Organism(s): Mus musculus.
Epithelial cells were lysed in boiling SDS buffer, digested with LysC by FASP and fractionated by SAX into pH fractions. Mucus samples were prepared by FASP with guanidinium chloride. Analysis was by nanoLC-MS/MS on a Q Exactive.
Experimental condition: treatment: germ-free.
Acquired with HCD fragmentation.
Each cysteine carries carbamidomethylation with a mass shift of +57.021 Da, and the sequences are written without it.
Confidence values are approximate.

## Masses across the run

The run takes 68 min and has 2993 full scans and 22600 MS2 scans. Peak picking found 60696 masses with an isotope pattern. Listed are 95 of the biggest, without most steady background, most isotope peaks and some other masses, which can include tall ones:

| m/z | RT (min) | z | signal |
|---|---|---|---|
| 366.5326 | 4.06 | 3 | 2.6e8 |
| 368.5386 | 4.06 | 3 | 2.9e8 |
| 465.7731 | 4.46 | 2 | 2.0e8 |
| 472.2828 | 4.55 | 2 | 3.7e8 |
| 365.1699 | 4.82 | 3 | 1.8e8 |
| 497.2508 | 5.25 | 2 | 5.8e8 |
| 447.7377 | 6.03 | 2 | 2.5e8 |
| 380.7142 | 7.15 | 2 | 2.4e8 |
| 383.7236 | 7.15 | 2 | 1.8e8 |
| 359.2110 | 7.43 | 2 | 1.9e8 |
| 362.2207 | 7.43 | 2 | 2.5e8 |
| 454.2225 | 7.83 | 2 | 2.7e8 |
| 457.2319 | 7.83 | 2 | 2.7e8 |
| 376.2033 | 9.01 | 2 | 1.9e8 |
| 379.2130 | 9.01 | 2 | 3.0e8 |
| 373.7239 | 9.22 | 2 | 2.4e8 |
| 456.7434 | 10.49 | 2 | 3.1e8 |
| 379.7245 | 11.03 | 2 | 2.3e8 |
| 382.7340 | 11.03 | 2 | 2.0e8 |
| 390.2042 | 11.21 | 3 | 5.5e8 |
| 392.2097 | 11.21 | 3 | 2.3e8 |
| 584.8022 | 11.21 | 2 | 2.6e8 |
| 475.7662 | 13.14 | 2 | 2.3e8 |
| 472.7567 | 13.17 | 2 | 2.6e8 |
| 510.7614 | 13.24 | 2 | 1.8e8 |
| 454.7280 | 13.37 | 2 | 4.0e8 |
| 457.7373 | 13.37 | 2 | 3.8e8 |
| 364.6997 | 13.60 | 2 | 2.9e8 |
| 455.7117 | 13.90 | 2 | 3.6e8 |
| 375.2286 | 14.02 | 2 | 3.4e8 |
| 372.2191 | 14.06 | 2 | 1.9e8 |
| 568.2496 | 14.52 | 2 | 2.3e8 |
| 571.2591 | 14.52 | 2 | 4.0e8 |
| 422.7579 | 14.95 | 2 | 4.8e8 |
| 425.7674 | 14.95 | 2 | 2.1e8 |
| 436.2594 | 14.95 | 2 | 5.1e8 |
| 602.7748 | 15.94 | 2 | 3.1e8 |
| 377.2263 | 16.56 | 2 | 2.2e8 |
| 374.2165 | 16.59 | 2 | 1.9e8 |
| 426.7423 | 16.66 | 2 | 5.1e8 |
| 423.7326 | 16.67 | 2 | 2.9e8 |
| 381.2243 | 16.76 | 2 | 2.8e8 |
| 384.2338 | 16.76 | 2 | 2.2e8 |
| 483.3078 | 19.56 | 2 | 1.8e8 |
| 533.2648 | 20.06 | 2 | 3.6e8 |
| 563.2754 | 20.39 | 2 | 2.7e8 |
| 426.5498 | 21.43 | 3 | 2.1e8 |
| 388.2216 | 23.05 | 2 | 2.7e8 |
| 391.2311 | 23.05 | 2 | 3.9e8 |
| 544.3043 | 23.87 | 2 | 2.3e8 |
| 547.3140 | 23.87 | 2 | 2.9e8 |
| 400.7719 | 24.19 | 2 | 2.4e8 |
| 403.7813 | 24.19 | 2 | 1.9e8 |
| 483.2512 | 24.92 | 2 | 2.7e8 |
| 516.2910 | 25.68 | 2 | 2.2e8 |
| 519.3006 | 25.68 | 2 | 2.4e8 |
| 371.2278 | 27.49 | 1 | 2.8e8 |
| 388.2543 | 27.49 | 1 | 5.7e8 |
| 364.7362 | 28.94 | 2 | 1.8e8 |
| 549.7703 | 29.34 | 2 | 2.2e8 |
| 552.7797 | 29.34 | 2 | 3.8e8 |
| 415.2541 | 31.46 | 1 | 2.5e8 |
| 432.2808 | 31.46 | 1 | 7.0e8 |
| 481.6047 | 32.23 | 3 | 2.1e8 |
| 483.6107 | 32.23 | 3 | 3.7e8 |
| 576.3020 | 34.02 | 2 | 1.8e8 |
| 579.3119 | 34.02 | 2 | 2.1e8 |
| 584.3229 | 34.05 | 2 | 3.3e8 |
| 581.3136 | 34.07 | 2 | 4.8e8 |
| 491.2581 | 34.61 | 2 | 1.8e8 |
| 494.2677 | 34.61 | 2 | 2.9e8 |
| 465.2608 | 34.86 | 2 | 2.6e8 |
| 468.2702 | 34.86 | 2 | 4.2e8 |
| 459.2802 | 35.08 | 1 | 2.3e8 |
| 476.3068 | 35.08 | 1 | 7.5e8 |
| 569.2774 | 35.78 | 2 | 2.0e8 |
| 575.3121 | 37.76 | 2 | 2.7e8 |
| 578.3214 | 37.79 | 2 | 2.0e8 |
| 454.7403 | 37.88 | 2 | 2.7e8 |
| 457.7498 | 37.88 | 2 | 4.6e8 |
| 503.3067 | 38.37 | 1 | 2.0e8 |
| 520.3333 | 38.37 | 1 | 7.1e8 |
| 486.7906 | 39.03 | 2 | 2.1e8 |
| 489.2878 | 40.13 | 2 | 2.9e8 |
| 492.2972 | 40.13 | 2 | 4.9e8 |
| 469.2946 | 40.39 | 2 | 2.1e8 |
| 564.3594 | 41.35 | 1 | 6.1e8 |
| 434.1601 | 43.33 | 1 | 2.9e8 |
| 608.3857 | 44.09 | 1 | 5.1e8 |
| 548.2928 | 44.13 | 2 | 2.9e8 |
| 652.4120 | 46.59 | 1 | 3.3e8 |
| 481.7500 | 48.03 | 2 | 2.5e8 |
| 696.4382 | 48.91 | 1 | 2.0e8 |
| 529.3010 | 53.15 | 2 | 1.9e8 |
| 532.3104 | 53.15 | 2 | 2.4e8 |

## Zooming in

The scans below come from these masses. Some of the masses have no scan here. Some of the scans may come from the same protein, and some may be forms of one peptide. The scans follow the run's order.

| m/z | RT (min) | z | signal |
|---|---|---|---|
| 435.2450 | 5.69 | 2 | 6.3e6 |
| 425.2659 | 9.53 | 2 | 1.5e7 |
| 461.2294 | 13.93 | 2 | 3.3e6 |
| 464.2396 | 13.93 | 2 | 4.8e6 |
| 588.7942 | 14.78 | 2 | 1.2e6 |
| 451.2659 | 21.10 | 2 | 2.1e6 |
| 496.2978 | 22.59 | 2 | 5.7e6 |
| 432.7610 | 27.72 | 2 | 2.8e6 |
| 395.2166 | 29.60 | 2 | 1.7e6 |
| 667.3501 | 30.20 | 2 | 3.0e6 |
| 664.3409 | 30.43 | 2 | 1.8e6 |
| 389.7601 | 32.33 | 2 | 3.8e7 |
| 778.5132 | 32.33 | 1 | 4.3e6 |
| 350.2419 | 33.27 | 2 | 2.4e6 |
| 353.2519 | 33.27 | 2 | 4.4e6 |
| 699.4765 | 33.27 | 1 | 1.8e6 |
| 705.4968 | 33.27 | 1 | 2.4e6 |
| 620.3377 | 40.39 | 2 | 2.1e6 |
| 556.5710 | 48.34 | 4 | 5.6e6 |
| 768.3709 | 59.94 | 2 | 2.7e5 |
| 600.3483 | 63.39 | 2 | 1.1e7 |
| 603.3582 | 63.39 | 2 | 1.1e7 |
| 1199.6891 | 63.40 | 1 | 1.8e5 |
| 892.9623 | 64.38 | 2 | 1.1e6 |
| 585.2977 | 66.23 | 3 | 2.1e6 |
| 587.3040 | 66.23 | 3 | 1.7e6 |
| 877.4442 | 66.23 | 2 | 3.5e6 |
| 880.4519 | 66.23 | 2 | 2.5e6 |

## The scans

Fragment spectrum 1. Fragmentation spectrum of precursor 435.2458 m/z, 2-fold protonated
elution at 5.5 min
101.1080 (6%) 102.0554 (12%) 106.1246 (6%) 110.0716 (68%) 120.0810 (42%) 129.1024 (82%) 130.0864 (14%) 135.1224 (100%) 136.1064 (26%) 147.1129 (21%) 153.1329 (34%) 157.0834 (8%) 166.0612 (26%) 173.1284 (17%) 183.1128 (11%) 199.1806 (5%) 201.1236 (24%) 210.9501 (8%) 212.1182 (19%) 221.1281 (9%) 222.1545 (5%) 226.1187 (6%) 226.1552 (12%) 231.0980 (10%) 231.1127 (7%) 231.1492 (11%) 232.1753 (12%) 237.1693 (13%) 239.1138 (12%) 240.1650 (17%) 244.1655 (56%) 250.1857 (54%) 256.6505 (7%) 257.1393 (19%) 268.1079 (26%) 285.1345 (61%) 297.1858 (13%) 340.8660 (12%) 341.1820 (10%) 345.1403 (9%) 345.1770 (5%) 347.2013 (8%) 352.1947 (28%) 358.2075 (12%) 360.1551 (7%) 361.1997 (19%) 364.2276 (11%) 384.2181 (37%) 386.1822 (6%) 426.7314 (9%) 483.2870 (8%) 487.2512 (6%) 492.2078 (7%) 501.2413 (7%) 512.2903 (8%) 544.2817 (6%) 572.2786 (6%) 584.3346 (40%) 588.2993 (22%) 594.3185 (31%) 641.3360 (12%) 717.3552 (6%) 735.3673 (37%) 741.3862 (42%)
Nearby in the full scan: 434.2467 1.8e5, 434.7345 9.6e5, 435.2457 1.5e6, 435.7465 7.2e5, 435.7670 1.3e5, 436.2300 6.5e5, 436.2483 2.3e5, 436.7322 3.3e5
Proposed peptide: K(+6)FFSGGSK(+6), probability 0.70; else something unlisted, probability 0.30
Peak identities: 120.0810 imm. F, 135.1224 y1-H2O, 136.1064 y1-NH3, 153.1329 y1, 212.1182 y5-H2O²⁺, 222.1545 y2-H2O, 240.1650 y2, 297.1858 y3, 426.7314 prec-NH3²⁺, 588.2993 y6, 717.3552 b7, 735.3673 y7

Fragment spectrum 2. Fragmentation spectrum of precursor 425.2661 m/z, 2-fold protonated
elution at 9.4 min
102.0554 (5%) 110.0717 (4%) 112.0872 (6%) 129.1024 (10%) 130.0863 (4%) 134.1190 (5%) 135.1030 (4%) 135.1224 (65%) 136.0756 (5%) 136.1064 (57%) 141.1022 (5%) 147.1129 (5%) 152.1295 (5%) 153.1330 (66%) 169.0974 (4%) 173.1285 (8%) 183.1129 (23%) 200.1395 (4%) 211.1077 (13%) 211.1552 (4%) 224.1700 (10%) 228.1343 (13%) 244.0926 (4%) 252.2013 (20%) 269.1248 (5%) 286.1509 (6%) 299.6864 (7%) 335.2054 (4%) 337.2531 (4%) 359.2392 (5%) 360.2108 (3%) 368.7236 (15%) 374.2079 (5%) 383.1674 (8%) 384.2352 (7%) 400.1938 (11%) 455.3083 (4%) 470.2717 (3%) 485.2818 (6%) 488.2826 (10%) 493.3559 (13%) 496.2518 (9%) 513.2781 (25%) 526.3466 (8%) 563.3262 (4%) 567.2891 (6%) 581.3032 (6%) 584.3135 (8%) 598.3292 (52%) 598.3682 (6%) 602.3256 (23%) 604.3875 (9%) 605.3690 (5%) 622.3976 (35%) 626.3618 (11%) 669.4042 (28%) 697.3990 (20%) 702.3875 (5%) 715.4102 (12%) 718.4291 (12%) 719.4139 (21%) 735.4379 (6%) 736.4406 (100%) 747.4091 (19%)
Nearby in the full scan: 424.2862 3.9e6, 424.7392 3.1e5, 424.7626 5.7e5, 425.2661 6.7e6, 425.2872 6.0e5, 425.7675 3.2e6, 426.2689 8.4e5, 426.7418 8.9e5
Proposed peptide: K(+6)AEER(+6)AK(+6), probability 0.85; else something unlisted, probability 0.15
Peak identities: 102.0554 imm. E, 135.1224 y1-H2O, 136.1064 y1-NH3, 153.1330 y1, 224.1700 y2, 335.2054 b3, 598.3682 a5, 626.3618 b5, 669.4042 a6, 697.3990 b6, 715.4102 y6

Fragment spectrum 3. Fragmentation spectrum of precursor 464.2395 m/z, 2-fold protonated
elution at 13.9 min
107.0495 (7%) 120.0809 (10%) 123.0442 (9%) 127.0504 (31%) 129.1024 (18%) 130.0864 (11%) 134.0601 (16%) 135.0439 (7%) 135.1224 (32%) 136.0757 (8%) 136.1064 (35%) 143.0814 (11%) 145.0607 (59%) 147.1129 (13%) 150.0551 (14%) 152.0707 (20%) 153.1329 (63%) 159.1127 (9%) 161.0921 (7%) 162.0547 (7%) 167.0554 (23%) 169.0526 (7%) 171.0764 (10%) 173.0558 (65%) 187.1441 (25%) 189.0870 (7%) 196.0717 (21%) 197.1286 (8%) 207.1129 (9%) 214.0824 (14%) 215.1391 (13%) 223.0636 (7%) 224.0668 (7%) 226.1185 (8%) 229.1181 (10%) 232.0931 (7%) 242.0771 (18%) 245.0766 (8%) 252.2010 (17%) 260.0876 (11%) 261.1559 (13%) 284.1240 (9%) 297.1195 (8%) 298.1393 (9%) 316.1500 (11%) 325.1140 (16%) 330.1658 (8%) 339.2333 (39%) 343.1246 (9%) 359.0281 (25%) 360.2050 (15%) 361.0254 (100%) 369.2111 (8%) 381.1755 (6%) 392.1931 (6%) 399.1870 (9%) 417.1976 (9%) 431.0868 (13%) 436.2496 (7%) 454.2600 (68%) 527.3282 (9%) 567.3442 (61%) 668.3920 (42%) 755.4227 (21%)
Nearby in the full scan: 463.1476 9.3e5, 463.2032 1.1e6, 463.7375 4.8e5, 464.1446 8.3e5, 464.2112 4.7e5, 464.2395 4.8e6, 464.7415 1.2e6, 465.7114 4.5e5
Proposed peptide: DGSTIDSVK(+6), probability 0.99
Peak identities: 135.1224 y1-H2O, 136.1064 y1-NH3, 145.0607 a2, 153.1329 y1, 161.0921 ST-CO internal, 171.0764 ST-H2O internal, 173.0558 b2, 187.1441 TI-CO internal, 189.0870 ST internal, 197.1286 TI-H2O internal, 215.1391 TI internal, 229.1181 ID internal, 232.0931 a3, 242.0771 b3-H2O, 252.2010 y2, 260.0876 b3, 298.1393 IDS-H2O internal, 316.1500 IDS internal, 330.1658 TID internal, 339.2333 y3, 343.1246 b4-H2O, 369.2111 y7-H2O²⁺, 417.1976 STID internal, 436.2496 y4-H2O, 454.2600 y4, 567.3442 y5, 668.3920 y6, 755.4227 y7

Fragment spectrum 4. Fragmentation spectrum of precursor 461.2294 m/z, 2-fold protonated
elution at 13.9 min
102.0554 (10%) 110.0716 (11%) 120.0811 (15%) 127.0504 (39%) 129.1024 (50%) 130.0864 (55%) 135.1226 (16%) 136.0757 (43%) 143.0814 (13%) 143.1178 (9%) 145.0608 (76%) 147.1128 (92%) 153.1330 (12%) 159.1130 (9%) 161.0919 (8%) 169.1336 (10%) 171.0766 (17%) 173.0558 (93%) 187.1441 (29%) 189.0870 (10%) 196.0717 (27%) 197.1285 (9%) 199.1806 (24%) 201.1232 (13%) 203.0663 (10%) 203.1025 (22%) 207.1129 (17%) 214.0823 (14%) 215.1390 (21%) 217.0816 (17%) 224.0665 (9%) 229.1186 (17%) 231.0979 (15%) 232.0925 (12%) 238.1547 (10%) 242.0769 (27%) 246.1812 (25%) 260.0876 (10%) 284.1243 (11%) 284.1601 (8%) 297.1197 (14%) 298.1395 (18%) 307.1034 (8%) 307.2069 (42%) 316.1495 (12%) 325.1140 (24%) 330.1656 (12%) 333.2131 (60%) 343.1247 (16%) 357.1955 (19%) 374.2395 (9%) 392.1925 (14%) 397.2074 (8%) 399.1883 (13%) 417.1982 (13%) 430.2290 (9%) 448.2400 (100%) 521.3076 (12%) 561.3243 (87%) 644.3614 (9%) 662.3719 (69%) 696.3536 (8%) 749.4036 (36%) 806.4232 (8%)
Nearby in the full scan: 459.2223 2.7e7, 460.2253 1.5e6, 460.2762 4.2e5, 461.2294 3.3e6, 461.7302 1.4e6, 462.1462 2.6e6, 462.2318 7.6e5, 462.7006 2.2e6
Against scan 3, this peptide measures about 6.02 Da lighter. Recurring here: that scan's b2 and b3. Shifted by that mass: that scan's y1 to 147.1128, y2 to 246.1812, y3 to 333.2131, y4 to 448.2400, y5 to 561.3243.
Proposed peptide: DGSTIDSVK, probability 0.99
Peak identities: 129.1024 y1-H2O, 130.0864 y1-NH3, 145.0608 a2, 147.1128 y1, 161.0919 ST-CO internal, 171.0766 ST-H2O internal, 173.0558 b2, 187.1441 TI-CO internal, 189.0870 ST internal, 197.1285 TI-H2O internal, 201.1232 ID-CO internal, 203.0663 DS internal, 215.1390 TI internal, 229.1186 ID internal, 232.0925 a3, 242.0769 b3-H2O, 246.1812 y2, 260.0876 b3, 298.1395 IDS-H2O internal, 316.1495 IDS internal, 330.1656 TID internal, 333.2131 y3, 343.1247 b4-H2O, 417.1982 STID internal, 430.2290 y4-H2O, 448.2400 y4, 561.3243 y5, 644.3614 y6-H2O, 662.3719 y6, 749.4036 y7, 806.4232 y8

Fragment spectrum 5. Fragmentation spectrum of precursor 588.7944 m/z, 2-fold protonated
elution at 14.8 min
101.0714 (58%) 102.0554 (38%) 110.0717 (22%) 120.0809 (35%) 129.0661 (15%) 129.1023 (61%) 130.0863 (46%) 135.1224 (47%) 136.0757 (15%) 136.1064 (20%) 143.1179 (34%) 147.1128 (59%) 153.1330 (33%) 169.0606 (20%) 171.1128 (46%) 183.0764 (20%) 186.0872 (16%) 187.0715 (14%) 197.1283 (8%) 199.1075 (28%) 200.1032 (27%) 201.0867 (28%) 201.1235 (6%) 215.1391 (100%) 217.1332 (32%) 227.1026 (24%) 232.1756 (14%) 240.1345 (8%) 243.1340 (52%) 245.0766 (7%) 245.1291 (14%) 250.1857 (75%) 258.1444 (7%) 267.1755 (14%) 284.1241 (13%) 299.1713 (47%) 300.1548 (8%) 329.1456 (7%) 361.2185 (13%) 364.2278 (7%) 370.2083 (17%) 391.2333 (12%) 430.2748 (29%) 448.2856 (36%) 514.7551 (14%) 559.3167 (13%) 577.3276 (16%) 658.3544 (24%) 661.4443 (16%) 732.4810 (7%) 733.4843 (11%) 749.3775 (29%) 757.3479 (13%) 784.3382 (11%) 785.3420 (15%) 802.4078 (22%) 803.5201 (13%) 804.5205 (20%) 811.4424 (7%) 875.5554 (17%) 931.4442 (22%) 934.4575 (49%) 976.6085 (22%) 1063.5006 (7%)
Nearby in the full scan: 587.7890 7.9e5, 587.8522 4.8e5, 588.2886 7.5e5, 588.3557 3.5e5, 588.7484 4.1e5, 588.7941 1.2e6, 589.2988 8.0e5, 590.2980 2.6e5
Proposed peptide: LEGQGDEPTPK(+6), probability 0.99
Peak identities: 101.0714 imm. Q, 102.0554 imm. E, 135.1224 y1-H2O, 136.1064 y1-NH3, 153.1330 y1, 215.1391 a2, 232.1756 y2-H2O, 243.1340 b2, 250.1857 y2, 300.1548 b3, 430.2748 y4-H2O, 448.2856 y4, 559.3167 y5-H2O, 577.3276 y5, 749.3775 y7, 934.4575 y9, 1063.5006 y10

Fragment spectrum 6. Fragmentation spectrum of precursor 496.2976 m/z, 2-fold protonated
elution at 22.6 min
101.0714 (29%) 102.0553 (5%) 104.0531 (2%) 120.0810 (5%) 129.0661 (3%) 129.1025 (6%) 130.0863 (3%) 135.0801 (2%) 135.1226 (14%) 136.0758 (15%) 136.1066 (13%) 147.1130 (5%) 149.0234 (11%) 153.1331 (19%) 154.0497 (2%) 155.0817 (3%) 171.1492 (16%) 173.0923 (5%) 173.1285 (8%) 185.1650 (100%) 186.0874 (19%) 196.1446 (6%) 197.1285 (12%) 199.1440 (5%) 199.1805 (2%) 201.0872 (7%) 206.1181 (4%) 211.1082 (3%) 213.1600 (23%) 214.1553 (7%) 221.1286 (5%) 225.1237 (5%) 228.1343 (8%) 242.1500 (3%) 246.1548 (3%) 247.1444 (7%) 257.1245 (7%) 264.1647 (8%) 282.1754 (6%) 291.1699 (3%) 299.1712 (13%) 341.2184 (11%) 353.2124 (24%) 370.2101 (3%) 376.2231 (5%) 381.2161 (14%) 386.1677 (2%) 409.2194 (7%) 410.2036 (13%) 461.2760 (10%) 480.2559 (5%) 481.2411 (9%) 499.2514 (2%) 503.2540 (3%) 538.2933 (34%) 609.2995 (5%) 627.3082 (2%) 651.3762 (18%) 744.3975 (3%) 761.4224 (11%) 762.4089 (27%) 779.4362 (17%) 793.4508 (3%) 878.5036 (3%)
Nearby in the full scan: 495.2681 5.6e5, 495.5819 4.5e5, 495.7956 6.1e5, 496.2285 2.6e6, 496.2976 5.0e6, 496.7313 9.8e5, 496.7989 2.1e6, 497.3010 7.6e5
Proposed peptide: LVQLGQAEK(+6), probability 0.99
Peak identities: 101.0714 imm. Q, 102.0553 imm. E, 135.1226 y1-H2O, 136.1066 y1-NH3, 153.1331 y1, 173.0923 AE-CO internal, 185.1650 a2, 186.0874 GQ internal, 201.0872 AE internal, 213.1600 b2, 214.1553 QL-CO internal, 228.1343 VQ internal, 242.1500 QL internal, 257.1245 GQA internal, 264.1647 y2-H2O, 282.1754 y2, 299.1712 QLG internal, 341.2184 b3, 353.2124 y3, 370.2101 LGQA internal, 381.2161 y7-H2O²⁺, 386.1677 GQAE internal, 538.2933 y5, 651.3762 y6, 761.4224 y7-H2O, 762.4089 y7-NH3, 779.4362 y7, 878.5036 y8

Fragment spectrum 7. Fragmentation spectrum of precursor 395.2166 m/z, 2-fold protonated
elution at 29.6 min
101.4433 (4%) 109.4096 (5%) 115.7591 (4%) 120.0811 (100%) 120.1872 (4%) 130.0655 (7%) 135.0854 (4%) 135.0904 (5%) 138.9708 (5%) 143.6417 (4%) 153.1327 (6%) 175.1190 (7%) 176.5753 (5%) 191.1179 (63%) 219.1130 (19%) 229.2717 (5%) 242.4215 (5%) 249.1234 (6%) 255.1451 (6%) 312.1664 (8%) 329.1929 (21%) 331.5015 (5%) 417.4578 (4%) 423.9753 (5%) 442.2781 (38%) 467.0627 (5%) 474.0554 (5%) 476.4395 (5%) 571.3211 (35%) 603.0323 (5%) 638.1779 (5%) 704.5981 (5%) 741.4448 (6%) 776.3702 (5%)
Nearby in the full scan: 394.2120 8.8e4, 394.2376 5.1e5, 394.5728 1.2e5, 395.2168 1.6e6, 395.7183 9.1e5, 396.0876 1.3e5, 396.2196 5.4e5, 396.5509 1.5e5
Proposed peptide: AFEIGPR, probability 0.90
Peak identities: 120.0811 imm. F, 175.1190 y1, 191.1179 a2, 219.1130 b2, 255.1451 y2-NH3, 312.1664 y3-NH3, 329.1929 y3, 442.2781 y4, 571.3211 y5

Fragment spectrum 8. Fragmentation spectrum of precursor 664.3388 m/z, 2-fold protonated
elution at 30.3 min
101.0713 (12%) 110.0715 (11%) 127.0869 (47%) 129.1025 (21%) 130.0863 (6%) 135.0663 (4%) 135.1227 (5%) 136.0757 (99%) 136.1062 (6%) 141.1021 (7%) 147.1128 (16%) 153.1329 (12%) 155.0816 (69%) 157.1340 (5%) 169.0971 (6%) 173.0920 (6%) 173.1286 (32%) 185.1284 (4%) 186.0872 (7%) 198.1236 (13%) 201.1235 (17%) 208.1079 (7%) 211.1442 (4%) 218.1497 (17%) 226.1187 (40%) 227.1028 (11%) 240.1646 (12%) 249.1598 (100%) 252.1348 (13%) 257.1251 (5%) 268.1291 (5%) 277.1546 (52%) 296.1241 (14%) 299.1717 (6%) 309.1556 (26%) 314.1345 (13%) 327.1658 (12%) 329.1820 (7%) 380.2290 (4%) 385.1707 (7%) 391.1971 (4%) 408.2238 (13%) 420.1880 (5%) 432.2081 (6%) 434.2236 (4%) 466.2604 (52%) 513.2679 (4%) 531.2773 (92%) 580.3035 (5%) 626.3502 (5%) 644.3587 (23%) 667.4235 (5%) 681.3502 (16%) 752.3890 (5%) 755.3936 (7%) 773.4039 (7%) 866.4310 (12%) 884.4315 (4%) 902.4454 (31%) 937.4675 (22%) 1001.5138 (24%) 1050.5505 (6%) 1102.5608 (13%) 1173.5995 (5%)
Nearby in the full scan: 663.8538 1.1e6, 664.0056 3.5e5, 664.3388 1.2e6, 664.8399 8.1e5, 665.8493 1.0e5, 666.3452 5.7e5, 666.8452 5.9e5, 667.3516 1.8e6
Proposed peptide: GPATVEELPSEAK, probability 0.99
Peak identities: 127.0869 a2, 129.1025 y1-H2O, 130.0863 y1-NH3, 141.1021 PA-CO internal, 147.1128 y1, 155.0816 b2, 169.0971 PA internal, 173.0920 AT internal, 198.1236 a3, 201.1235 y2-NH3, 208.1079 b3-H2O, 211.1442 LP internal, 218.1497 y2, 226.1187 b3, 296.1241 PSE-H2O internal, 299.1717 a4, 309.1556 b4-H2O, 314.1345 PSE internal, 327.1658 b4, 329.1820 y3-H2O, 385.1707 PSEA internal, 408.2238 b5-H2O, 434.2236 y4, 513.2679 y5-H2O, 531.2773 y5, 626.3502 y6-H2O, 644.3587 y6, 755.3936 y7-H2O, 773.4039 y7, 884.4315 y8-H2O, 902.4454 y8, 1001.5138 y9, 1102.5608 y10, 1173.5995 y11

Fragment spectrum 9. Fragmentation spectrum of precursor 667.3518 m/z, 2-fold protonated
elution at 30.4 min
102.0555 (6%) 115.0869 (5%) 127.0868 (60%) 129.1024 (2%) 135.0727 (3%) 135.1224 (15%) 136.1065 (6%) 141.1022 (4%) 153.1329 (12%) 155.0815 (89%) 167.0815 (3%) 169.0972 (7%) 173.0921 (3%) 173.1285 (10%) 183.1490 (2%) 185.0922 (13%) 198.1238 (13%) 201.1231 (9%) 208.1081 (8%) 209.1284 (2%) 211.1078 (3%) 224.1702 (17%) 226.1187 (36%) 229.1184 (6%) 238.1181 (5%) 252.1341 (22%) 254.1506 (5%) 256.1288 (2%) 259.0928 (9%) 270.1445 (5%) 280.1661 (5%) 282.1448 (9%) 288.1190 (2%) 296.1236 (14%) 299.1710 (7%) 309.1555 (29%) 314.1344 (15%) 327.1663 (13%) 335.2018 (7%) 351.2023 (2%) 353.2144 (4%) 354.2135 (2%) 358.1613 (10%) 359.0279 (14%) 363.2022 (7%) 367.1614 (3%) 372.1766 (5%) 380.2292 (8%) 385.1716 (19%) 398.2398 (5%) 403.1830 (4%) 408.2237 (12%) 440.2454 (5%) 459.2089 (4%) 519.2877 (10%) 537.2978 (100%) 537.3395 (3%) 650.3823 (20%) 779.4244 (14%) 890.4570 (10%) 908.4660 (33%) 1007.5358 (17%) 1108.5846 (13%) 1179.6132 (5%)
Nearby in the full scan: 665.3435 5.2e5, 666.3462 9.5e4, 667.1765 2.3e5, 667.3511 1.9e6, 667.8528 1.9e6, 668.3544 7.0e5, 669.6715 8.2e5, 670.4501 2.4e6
Relative to scan 8, the neutral mass is about 6.03 Da heavier. Recurring here: that scan's b2, b3 and b4. Shifted by that mass: scan 8's y1 to 153.1329, y2 to 224.1702, y4 to 440.2454, y5 to 537.2978, y6 to 650.3823.
Proposed peptide: GPATVEELPSEAK(+6), probability 0.99
Peak identities: 102.0555 imm. E, 127.0868 a2, 135.1224 y1-H2O, 136.1065 y1-NH3, 141.1022 PA-CO internal, 153.1329 y1, 155.0815 b2, 167.0815 PS-H2O internal, 169.0972 PA internal, 173.0921 AT internal, 173.1285 TV-CO internal, 185.0922 PS internal, 198.1238 a3, 201.1231 TV internal, 208.1081 b3-H2O, 211.1078 VE-H2O internal, 224.1702 y2, 226.1187 b3, 229.1184 VE internal, 252.1341 PAT-H2O internal, 259.0928 EE internal, 270.1445 PAT internal, 288.1190 SEA internal, 296.1236 PSE-H2O internal, 299.1710 a4, 309.1555 b4-H2O, 314.1344 PSE internal, 327.1663 b4, 335.2018 y3-H2O, 353.2144 y3, 358.1613 VEE internal, 372.1766 EEL internal, 385.1716 PSEA internal, 408.2237 b5-H2O, 440.2454 y4, 459.2089 TVEE internal, 519.2877 y5-H2O, 537.2978 y5, 650.3823 y6, 779.4244 y7, 890.4570 y8-H2O, 908.4660 y8, 1007.5358 y9, 1108.5846 y10, 1179.6132 y11

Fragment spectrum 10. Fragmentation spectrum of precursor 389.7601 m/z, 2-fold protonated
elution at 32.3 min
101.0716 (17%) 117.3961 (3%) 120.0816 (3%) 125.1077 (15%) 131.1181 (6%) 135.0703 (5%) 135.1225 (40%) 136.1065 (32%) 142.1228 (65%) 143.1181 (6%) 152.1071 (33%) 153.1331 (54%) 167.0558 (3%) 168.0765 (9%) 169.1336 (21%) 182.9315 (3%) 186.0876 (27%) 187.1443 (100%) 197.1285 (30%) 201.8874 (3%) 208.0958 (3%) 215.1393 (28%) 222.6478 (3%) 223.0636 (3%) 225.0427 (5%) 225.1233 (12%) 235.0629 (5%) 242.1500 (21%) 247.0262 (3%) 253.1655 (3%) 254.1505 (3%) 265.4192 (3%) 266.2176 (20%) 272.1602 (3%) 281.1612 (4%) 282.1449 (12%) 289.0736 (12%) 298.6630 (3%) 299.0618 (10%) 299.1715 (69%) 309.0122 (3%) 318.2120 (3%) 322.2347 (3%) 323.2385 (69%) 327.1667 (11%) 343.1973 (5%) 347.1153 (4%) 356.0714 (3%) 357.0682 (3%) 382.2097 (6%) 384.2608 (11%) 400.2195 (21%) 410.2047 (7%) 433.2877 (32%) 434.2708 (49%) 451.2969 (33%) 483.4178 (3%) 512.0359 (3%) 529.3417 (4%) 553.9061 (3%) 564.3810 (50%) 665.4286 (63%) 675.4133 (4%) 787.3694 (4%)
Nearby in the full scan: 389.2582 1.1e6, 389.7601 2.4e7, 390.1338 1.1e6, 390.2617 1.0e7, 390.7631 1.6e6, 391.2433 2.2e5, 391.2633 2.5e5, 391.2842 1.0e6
Proposed peptide: LTIQGLK(+6), probability 0.99
Peak identities: 101.0716 imm. Q, 135.1225 y1-H2O, 136.1065 y1-NH3, 153.1331 y1, 186.0876 QG internal, 187.1443 a2, 197.1285 b2-H2O, 215.1393 b2, 242.1500 IQ internal, 266.2176 y2, 299.1715 IQG internal, 323.2385 y3, 343.1973 TIQ internal, 400.2195 TIQG internal, 433.2877 y4-H2O, 434.2708 y4-NH3, 451.2969 y4, 564.3810 y5, 665.4286 y6

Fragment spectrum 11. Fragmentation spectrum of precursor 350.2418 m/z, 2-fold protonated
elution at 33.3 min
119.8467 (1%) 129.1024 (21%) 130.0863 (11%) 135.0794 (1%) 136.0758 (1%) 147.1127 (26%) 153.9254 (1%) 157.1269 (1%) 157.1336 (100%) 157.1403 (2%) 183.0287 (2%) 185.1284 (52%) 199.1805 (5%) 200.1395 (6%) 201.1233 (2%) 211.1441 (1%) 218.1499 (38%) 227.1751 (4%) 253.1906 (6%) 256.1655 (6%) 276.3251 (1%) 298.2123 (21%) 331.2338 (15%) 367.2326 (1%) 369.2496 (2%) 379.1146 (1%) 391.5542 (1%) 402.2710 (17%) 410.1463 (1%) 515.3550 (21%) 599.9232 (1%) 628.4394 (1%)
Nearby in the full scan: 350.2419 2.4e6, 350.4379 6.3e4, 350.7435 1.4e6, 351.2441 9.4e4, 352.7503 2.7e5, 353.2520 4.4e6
Proposed peptide: ALLALAK, probability 0.99
Peak identities: 129.1024 y1-H2O, 130.0863 y1-NH3, 147.1127 y1, 157.1336 a2, 185.1284 b2, 199.1805 LL-CO internal, 200.1395 y2-H2O, 201.1233 y2-NH3, 218.1499 y2, 227.1751 LL internal, 256.1655 ALA internal, 298.2123 b3, 331.2338 y3, 369.2496 b4, 402.2710 y4, 515.3550 y5, 628.4394 y6

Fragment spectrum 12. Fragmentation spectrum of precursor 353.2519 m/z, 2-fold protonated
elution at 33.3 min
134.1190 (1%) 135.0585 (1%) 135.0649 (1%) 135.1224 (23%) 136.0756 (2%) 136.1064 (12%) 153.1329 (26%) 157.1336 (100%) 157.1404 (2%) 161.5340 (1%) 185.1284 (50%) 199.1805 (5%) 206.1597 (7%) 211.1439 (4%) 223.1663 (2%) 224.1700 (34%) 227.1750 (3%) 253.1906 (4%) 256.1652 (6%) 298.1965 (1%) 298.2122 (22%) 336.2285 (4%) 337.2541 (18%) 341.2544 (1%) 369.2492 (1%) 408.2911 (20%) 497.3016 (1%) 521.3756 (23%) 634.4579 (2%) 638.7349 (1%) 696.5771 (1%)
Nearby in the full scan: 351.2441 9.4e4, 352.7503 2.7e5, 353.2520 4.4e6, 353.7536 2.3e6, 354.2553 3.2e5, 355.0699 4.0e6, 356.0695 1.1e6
Compared with scan 11, the neutral mass is about 6.02 Da heavier. Recurring here: scan 11's b2, b3 and b4. Moved by the same mass: that scan's y1 to 153.1329, y2 to 224.1700, y3 to 337.2541, y4 to 408.2911, y5 to 521.3756.
Proposed peptide: ALLALAK(+6), probability 0.99
Peak identities: 135.1224 y1-H2O, 136.1064 y1-NH3, 153.1329 y1, 157.1336 a2, 185.1284 b2, 199.1805 LL-CO internal, 206.1597 y2-H2O, 224.1700 y2, 227.1750 LL internal, 256.1652 ALA internal, 298.2122 b3, 337.2541 y3, 341.2544 a4, 369.2492 b4, 408.2911 y4, 521.3756 y5, 634.4579 y6

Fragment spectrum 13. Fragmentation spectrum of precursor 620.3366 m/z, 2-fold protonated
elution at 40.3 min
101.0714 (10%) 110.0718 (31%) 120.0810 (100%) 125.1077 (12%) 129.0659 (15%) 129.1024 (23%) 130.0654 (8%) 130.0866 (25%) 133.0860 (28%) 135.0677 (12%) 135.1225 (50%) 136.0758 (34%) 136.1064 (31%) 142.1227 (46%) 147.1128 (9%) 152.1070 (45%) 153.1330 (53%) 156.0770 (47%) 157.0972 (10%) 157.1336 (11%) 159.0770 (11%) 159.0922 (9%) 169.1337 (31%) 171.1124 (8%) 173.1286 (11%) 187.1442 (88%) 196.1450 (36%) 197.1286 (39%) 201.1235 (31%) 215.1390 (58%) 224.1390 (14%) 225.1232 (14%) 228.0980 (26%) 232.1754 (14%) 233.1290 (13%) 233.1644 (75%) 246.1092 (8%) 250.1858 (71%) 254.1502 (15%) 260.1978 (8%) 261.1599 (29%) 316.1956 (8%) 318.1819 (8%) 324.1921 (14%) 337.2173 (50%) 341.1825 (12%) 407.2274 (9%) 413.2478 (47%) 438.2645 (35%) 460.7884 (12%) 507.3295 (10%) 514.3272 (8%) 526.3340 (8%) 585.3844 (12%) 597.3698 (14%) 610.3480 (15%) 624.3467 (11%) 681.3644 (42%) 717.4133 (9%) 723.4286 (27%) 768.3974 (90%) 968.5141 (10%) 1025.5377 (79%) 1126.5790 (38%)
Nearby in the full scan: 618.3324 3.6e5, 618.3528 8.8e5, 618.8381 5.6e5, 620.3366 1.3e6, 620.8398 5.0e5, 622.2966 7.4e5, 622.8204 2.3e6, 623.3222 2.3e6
Proposed peptide: LTGSLSGWTSPK(+6), probability 0.99
Peak identities: 135.1225 y1-H2O, 136.1064 y1-NH3, 153.1330 y1, 159.0770 TG internal, 159.0922 imm. W, 173.1286 SL-CO internal, 187.1442 a2, 197.1286 b2-H2O, 201.1235 SL internal, 215.1390 b2, 228.0980 TGS-H2O internal, 232.1754 y2-H2O, 246.1092 TGS internal, 250.1858 y2, 254.1502 b3-H2O, 337.2173 y3, 341.1825 y6²⁺, 438.2645 y4, 624.3467 y5, 681.3644 y6, 768.3974 y7, 968.5141 y9, 1025.5377 y10, 1126.5790 y11

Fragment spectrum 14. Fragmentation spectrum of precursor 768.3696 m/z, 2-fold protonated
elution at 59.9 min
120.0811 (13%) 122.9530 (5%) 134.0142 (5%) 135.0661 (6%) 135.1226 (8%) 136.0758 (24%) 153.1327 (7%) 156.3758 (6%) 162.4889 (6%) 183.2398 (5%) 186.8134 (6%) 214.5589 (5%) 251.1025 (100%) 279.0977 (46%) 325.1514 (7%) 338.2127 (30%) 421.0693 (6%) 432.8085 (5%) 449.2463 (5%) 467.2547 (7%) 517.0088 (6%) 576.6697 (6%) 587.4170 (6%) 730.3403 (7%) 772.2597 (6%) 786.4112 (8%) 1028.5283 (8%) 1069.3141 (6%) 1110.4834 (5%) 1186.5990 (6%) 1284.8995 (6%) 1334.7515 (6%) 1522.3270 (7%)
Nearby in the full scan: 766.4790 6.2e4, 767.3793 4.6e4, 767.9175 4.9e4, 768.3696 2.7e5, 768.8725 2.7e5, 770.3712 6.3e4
Proposed peptide: DYASALETFAEGQK(+6), probability 0.99
Peak identities: 120.0811 imm. F, 135.1226 y1-H2O, 136.0758 imm. Y, 153.1327 y1, 251.1025 a2, 279.0977 b2, 338.2127 y3, 449.2463 y4-H2O, 467.2547 y4, 786.4112 y7, 1028.5283 y9, 1186.5990 y11

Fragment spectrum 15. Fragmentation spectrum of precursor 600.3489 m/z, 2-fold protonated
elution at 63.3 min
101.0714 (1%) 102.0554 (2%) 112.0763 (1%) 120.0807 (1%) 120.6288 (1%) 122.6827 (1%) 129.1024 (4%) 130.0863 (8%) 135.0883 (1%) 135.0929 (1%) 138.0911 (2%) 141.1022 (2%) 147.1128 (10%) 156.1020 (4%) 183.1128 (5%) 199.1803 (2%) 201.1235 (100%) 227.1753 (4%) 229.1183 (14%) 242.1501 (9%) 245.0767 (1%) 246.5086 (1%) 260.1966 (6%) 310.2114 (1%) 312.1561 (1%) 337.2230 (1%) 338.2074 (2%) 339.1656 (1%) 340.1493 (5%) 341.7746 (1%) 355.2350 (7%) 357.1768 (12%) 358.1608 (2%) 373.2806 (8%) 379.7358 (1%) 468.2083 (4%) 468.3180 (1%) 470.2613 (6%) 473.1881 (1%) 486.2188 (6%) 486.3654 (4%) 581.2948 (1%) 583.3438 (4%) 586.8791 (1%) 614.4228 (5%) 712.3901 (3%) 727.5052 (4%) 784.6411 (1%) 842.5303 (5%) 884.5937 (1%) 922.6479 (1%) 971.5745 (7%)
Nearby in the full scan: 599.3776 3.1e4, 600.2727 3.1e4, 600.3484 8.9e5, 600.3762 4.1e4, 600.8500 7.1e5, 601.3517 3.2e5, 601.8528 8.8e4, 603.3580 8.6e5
Proposed peptide: DLEDLQILIK, probability 0.99
Peak identities: 101.0714 imm. Q, 102.0554 imm. E, 129.1024 y1-H2O, 130.0863 y1-NH3, 147.1128 y1, 199.1803 IL-CO internal, 201.1235 a2, 227.1753 IL internal, 229.1183 b2, 242.1501 LQ internal, 245.0767 ED internal, 260.1966 y2, 340.1493 b3-H2O, 355.2350 LQI internal, 357.1768 DLQ internal, 358.1608 b3, 373.2806 y3, 468.3180 LQIL internal, 470.2613 DLQI internal, 473.1881 b4, 486.2188 EDLQ internal, 486.3654 y4, 614.4228 y5, 727.5052 y6, 842.5303 y7, 971.5745 y8

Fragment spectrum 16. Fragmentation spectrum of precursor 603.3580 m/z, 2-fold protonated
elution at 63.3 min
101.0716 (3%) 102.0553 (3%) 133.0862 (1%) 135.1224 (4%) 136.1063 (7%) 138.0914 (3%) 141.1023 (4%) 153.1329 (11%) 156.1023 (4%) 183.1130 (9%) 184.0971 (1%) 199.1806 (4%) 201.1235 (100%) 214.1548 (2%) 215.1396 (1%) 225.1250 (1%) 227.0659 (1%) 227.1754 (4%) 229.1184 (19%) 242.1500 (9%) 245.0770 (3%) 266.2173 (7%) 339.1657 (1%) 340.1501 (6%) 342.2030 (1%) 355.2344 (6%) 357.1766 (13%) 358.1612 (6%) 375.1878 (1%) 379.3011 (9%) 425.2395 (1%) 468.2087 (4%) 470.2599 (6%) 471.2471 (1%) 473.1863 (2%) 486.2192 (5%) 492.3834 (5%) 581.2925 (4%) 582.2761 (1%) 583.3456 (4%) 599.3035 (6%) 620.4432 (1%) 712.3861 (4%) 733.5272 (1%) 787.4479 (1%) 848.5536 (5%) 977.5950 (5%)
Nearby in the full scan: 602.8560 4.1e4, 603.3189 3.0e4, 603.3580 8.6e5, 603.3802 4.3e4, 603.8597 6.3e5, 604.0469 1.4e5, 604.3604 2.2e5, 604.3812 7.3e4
Relative to scan 15, this peptide measures about 6.02 Da heavier. Shared peaks include scan 15's b2, b3 and b4. Shifted by that mass: scan 15's y1 to 153.1329, y2 to 266.2173, y3 to 379.3011, y4 to 492.3834, y5 to 620.4432.
Proposed peptide: DLEDLQILIK(+6), probability 0.99
Peak identities: 101.0716 imm. Q, 102.0553 imm. E, 135.1224 y1-H2O, 136.1063 y1-NH3, 153.1329 y1, 199.1806 IL-CO internal, 201.1235 a2, 214.1548 LQ-CO internal, 227.0659 ED-H2O internal, 227.1754 IL internal, 229.1184 b2, 242.1500 LQ internal, 245.0770 ED internal, 266.2173 y2, 340.1501 b3-H2O, 355.2344 LQI internal, 357.1766 DLQ internal, 358.1612 b3, 379.3011 y3, 470.2599 DLQI internal, 471.2471 LEDL internal, 473.1863 b4, 486.2192 EDLQ internal, 492.3834 y4, 620.4432 y5, 733.5272 y6, 848.5536 y7, 977.5950 y8

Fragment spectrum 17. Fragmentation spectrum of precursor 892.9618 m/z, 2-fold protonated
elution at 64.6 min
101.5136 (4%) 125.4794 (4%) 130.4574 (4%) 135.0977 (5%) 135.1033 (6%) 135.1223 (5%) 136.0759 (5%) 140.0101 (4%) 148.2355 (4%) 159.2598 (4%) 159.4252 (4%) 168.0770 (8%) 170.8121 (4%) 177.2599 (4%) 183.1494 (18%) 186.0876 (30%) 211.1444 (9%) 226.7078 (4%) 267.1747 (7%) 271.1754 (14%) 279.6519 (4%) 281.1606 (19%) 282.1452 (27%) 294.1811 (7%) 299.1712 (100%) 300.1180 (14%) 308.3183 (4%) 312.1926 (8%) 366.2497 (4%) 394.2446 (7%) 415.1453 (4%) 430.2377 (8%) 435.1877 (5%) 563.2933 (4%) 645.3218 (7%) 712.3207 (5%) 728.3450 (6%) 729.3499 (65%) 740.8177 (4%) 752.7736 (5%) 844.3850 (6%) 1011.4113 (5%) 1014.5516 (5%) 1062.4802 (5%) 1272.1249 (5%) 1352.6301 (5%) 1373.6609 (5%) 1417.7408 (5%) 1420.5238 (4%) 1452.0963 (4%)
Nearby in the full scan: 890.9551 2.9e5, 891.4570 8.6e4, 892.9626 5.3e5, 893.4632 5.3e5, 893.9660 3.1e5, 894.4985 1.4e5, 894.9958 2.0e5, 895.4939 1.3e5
Proposed peptide: QGLLPLTFADPSDYNK(+6), probability 0.99
Peak identities: 135.1223 y1-H2O, 136.0759 imm. Y, 168.0770 b2-H2O, 183.1494 LP-CO internal, 186.0876 b2, 211.1444 LP internal, 267.1747 y2, 271.1754 a3, 281.1606 b3-H2O, 282.1452 b3-NH3, 294.1811 PLT-H2O internal, 299.1712 b3, 300.1180 DPS internal, 312.1926 PLT internal, 394.2446 b4-H2O, 415.1453 DPSD internal, 430.2377 y3, 435.1877 TFAD internal, 645.3218 PLTFAD internal, 712.3207 y6-NH3, 729.3499 y6, 844.3850 y7, 1062.4802 y9, 1373.6609 y12

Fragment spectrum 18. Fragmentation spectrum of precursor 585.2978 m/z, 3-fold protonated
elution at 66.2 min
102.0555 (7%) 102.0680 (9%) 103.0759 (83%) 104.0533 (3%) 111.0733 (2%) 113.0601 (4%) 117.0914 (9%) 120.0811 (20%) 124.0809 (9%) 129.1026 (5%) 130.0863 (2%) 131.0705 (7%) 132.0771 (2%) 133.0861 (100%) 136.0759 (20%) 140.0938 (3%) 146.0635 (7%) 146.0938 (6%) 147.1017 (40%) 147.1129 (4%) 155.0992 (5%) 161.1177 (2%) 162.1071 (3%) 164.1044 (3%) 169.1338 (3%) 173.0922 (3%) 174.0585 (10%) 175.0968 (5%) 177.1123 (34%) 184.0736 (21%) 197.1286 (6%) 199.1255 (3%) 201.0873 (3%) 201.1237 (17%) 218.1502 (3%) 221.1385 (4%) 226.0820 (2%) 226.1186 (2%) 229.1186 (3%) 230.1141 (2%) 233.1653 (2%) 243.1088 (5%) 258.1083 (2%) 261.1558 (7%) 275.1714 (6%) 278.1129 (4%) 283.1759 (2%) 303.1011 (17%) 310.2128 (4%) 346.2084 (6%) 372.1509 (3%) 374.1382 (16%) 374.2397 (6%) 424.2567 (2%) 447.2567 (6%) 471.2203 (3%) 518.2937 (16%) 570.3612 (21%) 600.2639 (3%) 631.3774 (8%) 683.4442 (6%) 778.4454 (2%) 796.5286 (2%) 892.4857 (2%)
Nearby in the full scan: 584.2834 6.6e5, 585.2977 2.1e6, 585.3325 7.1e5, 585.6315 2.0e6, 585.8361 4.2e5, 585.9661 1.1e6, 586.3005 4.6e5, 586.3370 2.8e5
Proposed peptide: DINQEVYNFLATAGAK, probability 0.99
Peak identities: 102.0555 imm. E, 120.0811 imm. F, 129.1026 y1-H2O, 130.0863 y1-NH3, 136.0759 imm. Y, 147.1129 y1, 201.1237 a2, 218.1502 y2, 229.1186 b2, 275.1714 y3, 346.2084 y4, 447.2567 y5, 471.2203 b4, 518.2937 y6, 600.2639 b5, 631.3774 y7, 778.4454 y8, 892.4857 y9

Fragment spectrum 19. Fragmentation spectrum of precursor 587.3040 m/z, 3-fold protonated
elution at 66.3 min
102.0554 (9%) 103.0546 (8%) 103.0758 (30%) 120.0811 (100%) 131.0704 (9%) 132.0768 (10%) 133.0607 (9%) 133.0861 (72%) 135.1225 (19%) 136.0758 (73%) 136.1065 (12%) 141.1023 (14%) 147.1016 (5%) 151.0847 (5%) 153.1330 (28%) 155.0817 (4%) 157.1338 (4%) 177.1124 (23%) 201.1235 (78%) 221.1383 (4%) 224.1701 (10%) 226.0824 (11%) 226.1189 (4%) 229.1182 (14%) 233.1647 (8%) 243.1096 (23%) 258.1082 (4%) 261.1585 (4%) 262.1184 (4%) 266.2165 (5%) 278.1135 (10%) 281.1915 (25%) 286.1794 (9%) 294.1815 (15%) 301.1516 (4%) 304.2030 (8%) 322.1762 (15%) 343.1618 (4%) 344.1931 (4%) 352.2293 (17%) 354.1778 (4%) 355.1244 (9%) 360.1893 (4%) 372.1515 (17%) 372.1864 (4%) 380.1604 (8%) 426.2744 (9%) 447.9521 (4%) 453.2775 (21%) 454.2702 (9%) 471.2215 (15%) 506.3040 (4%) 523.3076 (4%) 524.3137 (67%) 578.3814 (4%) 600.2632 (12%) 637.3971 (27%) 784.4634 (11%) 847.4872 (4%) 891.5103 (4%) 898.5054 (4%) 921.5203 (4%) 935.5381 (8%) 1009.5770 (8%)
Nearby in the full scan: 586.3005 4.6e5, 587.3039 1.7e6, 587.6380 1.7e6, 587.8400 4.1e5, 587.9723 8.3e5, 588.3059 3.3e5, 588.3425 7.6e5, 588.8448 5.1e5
Relative to scan 18, this peptide measures about 6.02 Da heavier. Recurring here: that scan's b2, b4 and b5. Shifted by that mass: that scan's y1 to 153.1330, y2 to 224.1701, y3 to 281.1915, y4 to 352.2293, y5 to 453.2775.
Proposed peptide: DINQEVYNFLATAGAK(+6), probability 0.99
Peak identities: 102.0554 imm. E, 120.0811 imm. F, 135.1225 y1-H2O, 136.0758 imm. Y, 136.1065 y1-NH3, 153.1330 y1, 201.1235 a2, 224.1701 y2, 229.1182 b2, 233.1647 FL-CO internal, 243.1096 NQ internal, 258.1082 QE internal, 261.1585 FL internal, 262.1184 NF internal, 278.1135 YN internal, 281.1915 y3, 301.1516 ATAG internal, 343.1618 b3, 352.2293 y4, 372.1515 NQE internal, 453.2775 y5, 471.2215 b4, 506.3040 y6-H2O, 524.3137 y6, 600.2632 b5, 637.3971 y7, 784.4634 y8, 898.5054 y9

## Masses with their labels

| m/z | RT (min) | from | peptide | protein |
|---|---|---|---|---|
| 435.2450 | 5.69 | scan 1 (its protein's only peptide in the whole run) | K(+6)FFSGGSK(+6) (uncertain) | Cenpc, if the peptide is right (rests on one peptide) |
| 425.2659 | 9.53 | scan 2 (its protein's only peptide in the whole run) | K(+6)AEER(+6)AK(+6) | Tcim (rests on one peptide) |
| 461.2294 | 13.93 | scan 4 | DGSTIDSVK | Gipc2 |
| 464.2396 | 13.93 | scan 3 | DGSTIDSVK(+6) | Gipc2 |
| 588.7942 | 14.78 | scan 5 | LEGQGDEPTPK(+6) | Sugt1 |
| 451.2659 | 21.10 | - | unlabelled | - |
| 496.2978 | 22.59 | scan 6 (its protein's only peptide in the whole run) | LVQLGQAEK(+6) | Coq9 (rests on one peptide) |
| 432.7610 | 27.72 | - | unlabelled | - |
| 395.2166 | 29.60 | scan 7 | AFEIGPR | Gipc2 |
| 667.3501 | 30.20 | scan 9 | GPATVEELPSEAK(+6) | Gipc2 |
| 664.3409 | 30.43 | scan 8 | GPATVEELPSEAK | Gipc2 |
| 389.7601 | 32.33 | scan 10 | LTIQGLK(+6) | Aco2 |
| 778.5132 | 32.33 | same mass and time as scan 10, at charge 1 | LTIQGLK(+6) | Aco2 |
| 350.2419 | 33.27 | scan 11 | ALLALAK | Anxa1 (or a close relative) |
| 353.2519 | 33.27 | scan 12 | ALLALAK(+6) | Anxa1 (or a close relative) |
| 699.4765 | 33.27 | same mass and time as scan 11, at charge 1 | ALLALAK | Anxa1 (or a close relative) |
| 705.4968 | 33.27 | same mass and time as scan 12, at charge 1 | ALLALAK(+6) | Anxa1 (or a close relative) |
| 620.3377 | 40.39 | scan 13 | LTGSLSGWTSPK(+6) | Aco2 |
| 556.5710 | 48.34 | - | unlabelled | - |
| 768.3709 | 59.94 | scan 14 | DYASALETFAEGQK(+6) | Sugt1 |
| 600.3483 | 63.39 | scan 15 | DLEDLQILIK | Aco2 |
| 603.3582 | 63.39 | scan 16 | DLEDLQILIK(+6) | Aco2 |
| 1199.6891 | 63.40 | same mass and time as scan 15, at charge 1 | DLEDLQILIK | Aco2 |
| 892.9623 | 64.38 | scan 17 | QGLLPLTFADPSDYNK(+6) | Aco2 |
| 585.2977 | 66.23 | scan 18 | DINQEVYNFLATAGAK | Aco2 |
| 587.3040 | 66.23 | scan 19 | DINQEVYNFLATAGAK(+6) | Aco2 |
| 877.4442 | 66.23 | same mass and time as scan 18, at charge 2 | DINQEVYNFLATAGAK | Aco2 |
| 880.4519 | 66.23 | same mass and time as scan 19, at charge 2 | DINQEVYNFLATAGAK(+6) | Aco2 |

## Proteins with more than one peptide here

- Scans 3, 4, 7, 8 and 9: 3 peptides of PDZ domain-containing protein GIPC2 (Gipc2, Q9Z2H7). These scans cover residues 146-154, 201-207 and 231-243 of its 314 residues.
- Scans 5 and 14: 2 peptides of Protein SGT1 homolog (Sugt1, Q9CX34). These scans cover residues 94-107 and 228-238 of its 336 residues.
- Scans 10, 13, 15, 16, 17, 18 and 19: 5 peptides of Aconitate hydratase, mitochondrial (Aco2, Q99KI0). These scans cover residues 145-160, 234-245, 578-587, 702-717 and 724-730 of its 780 residues.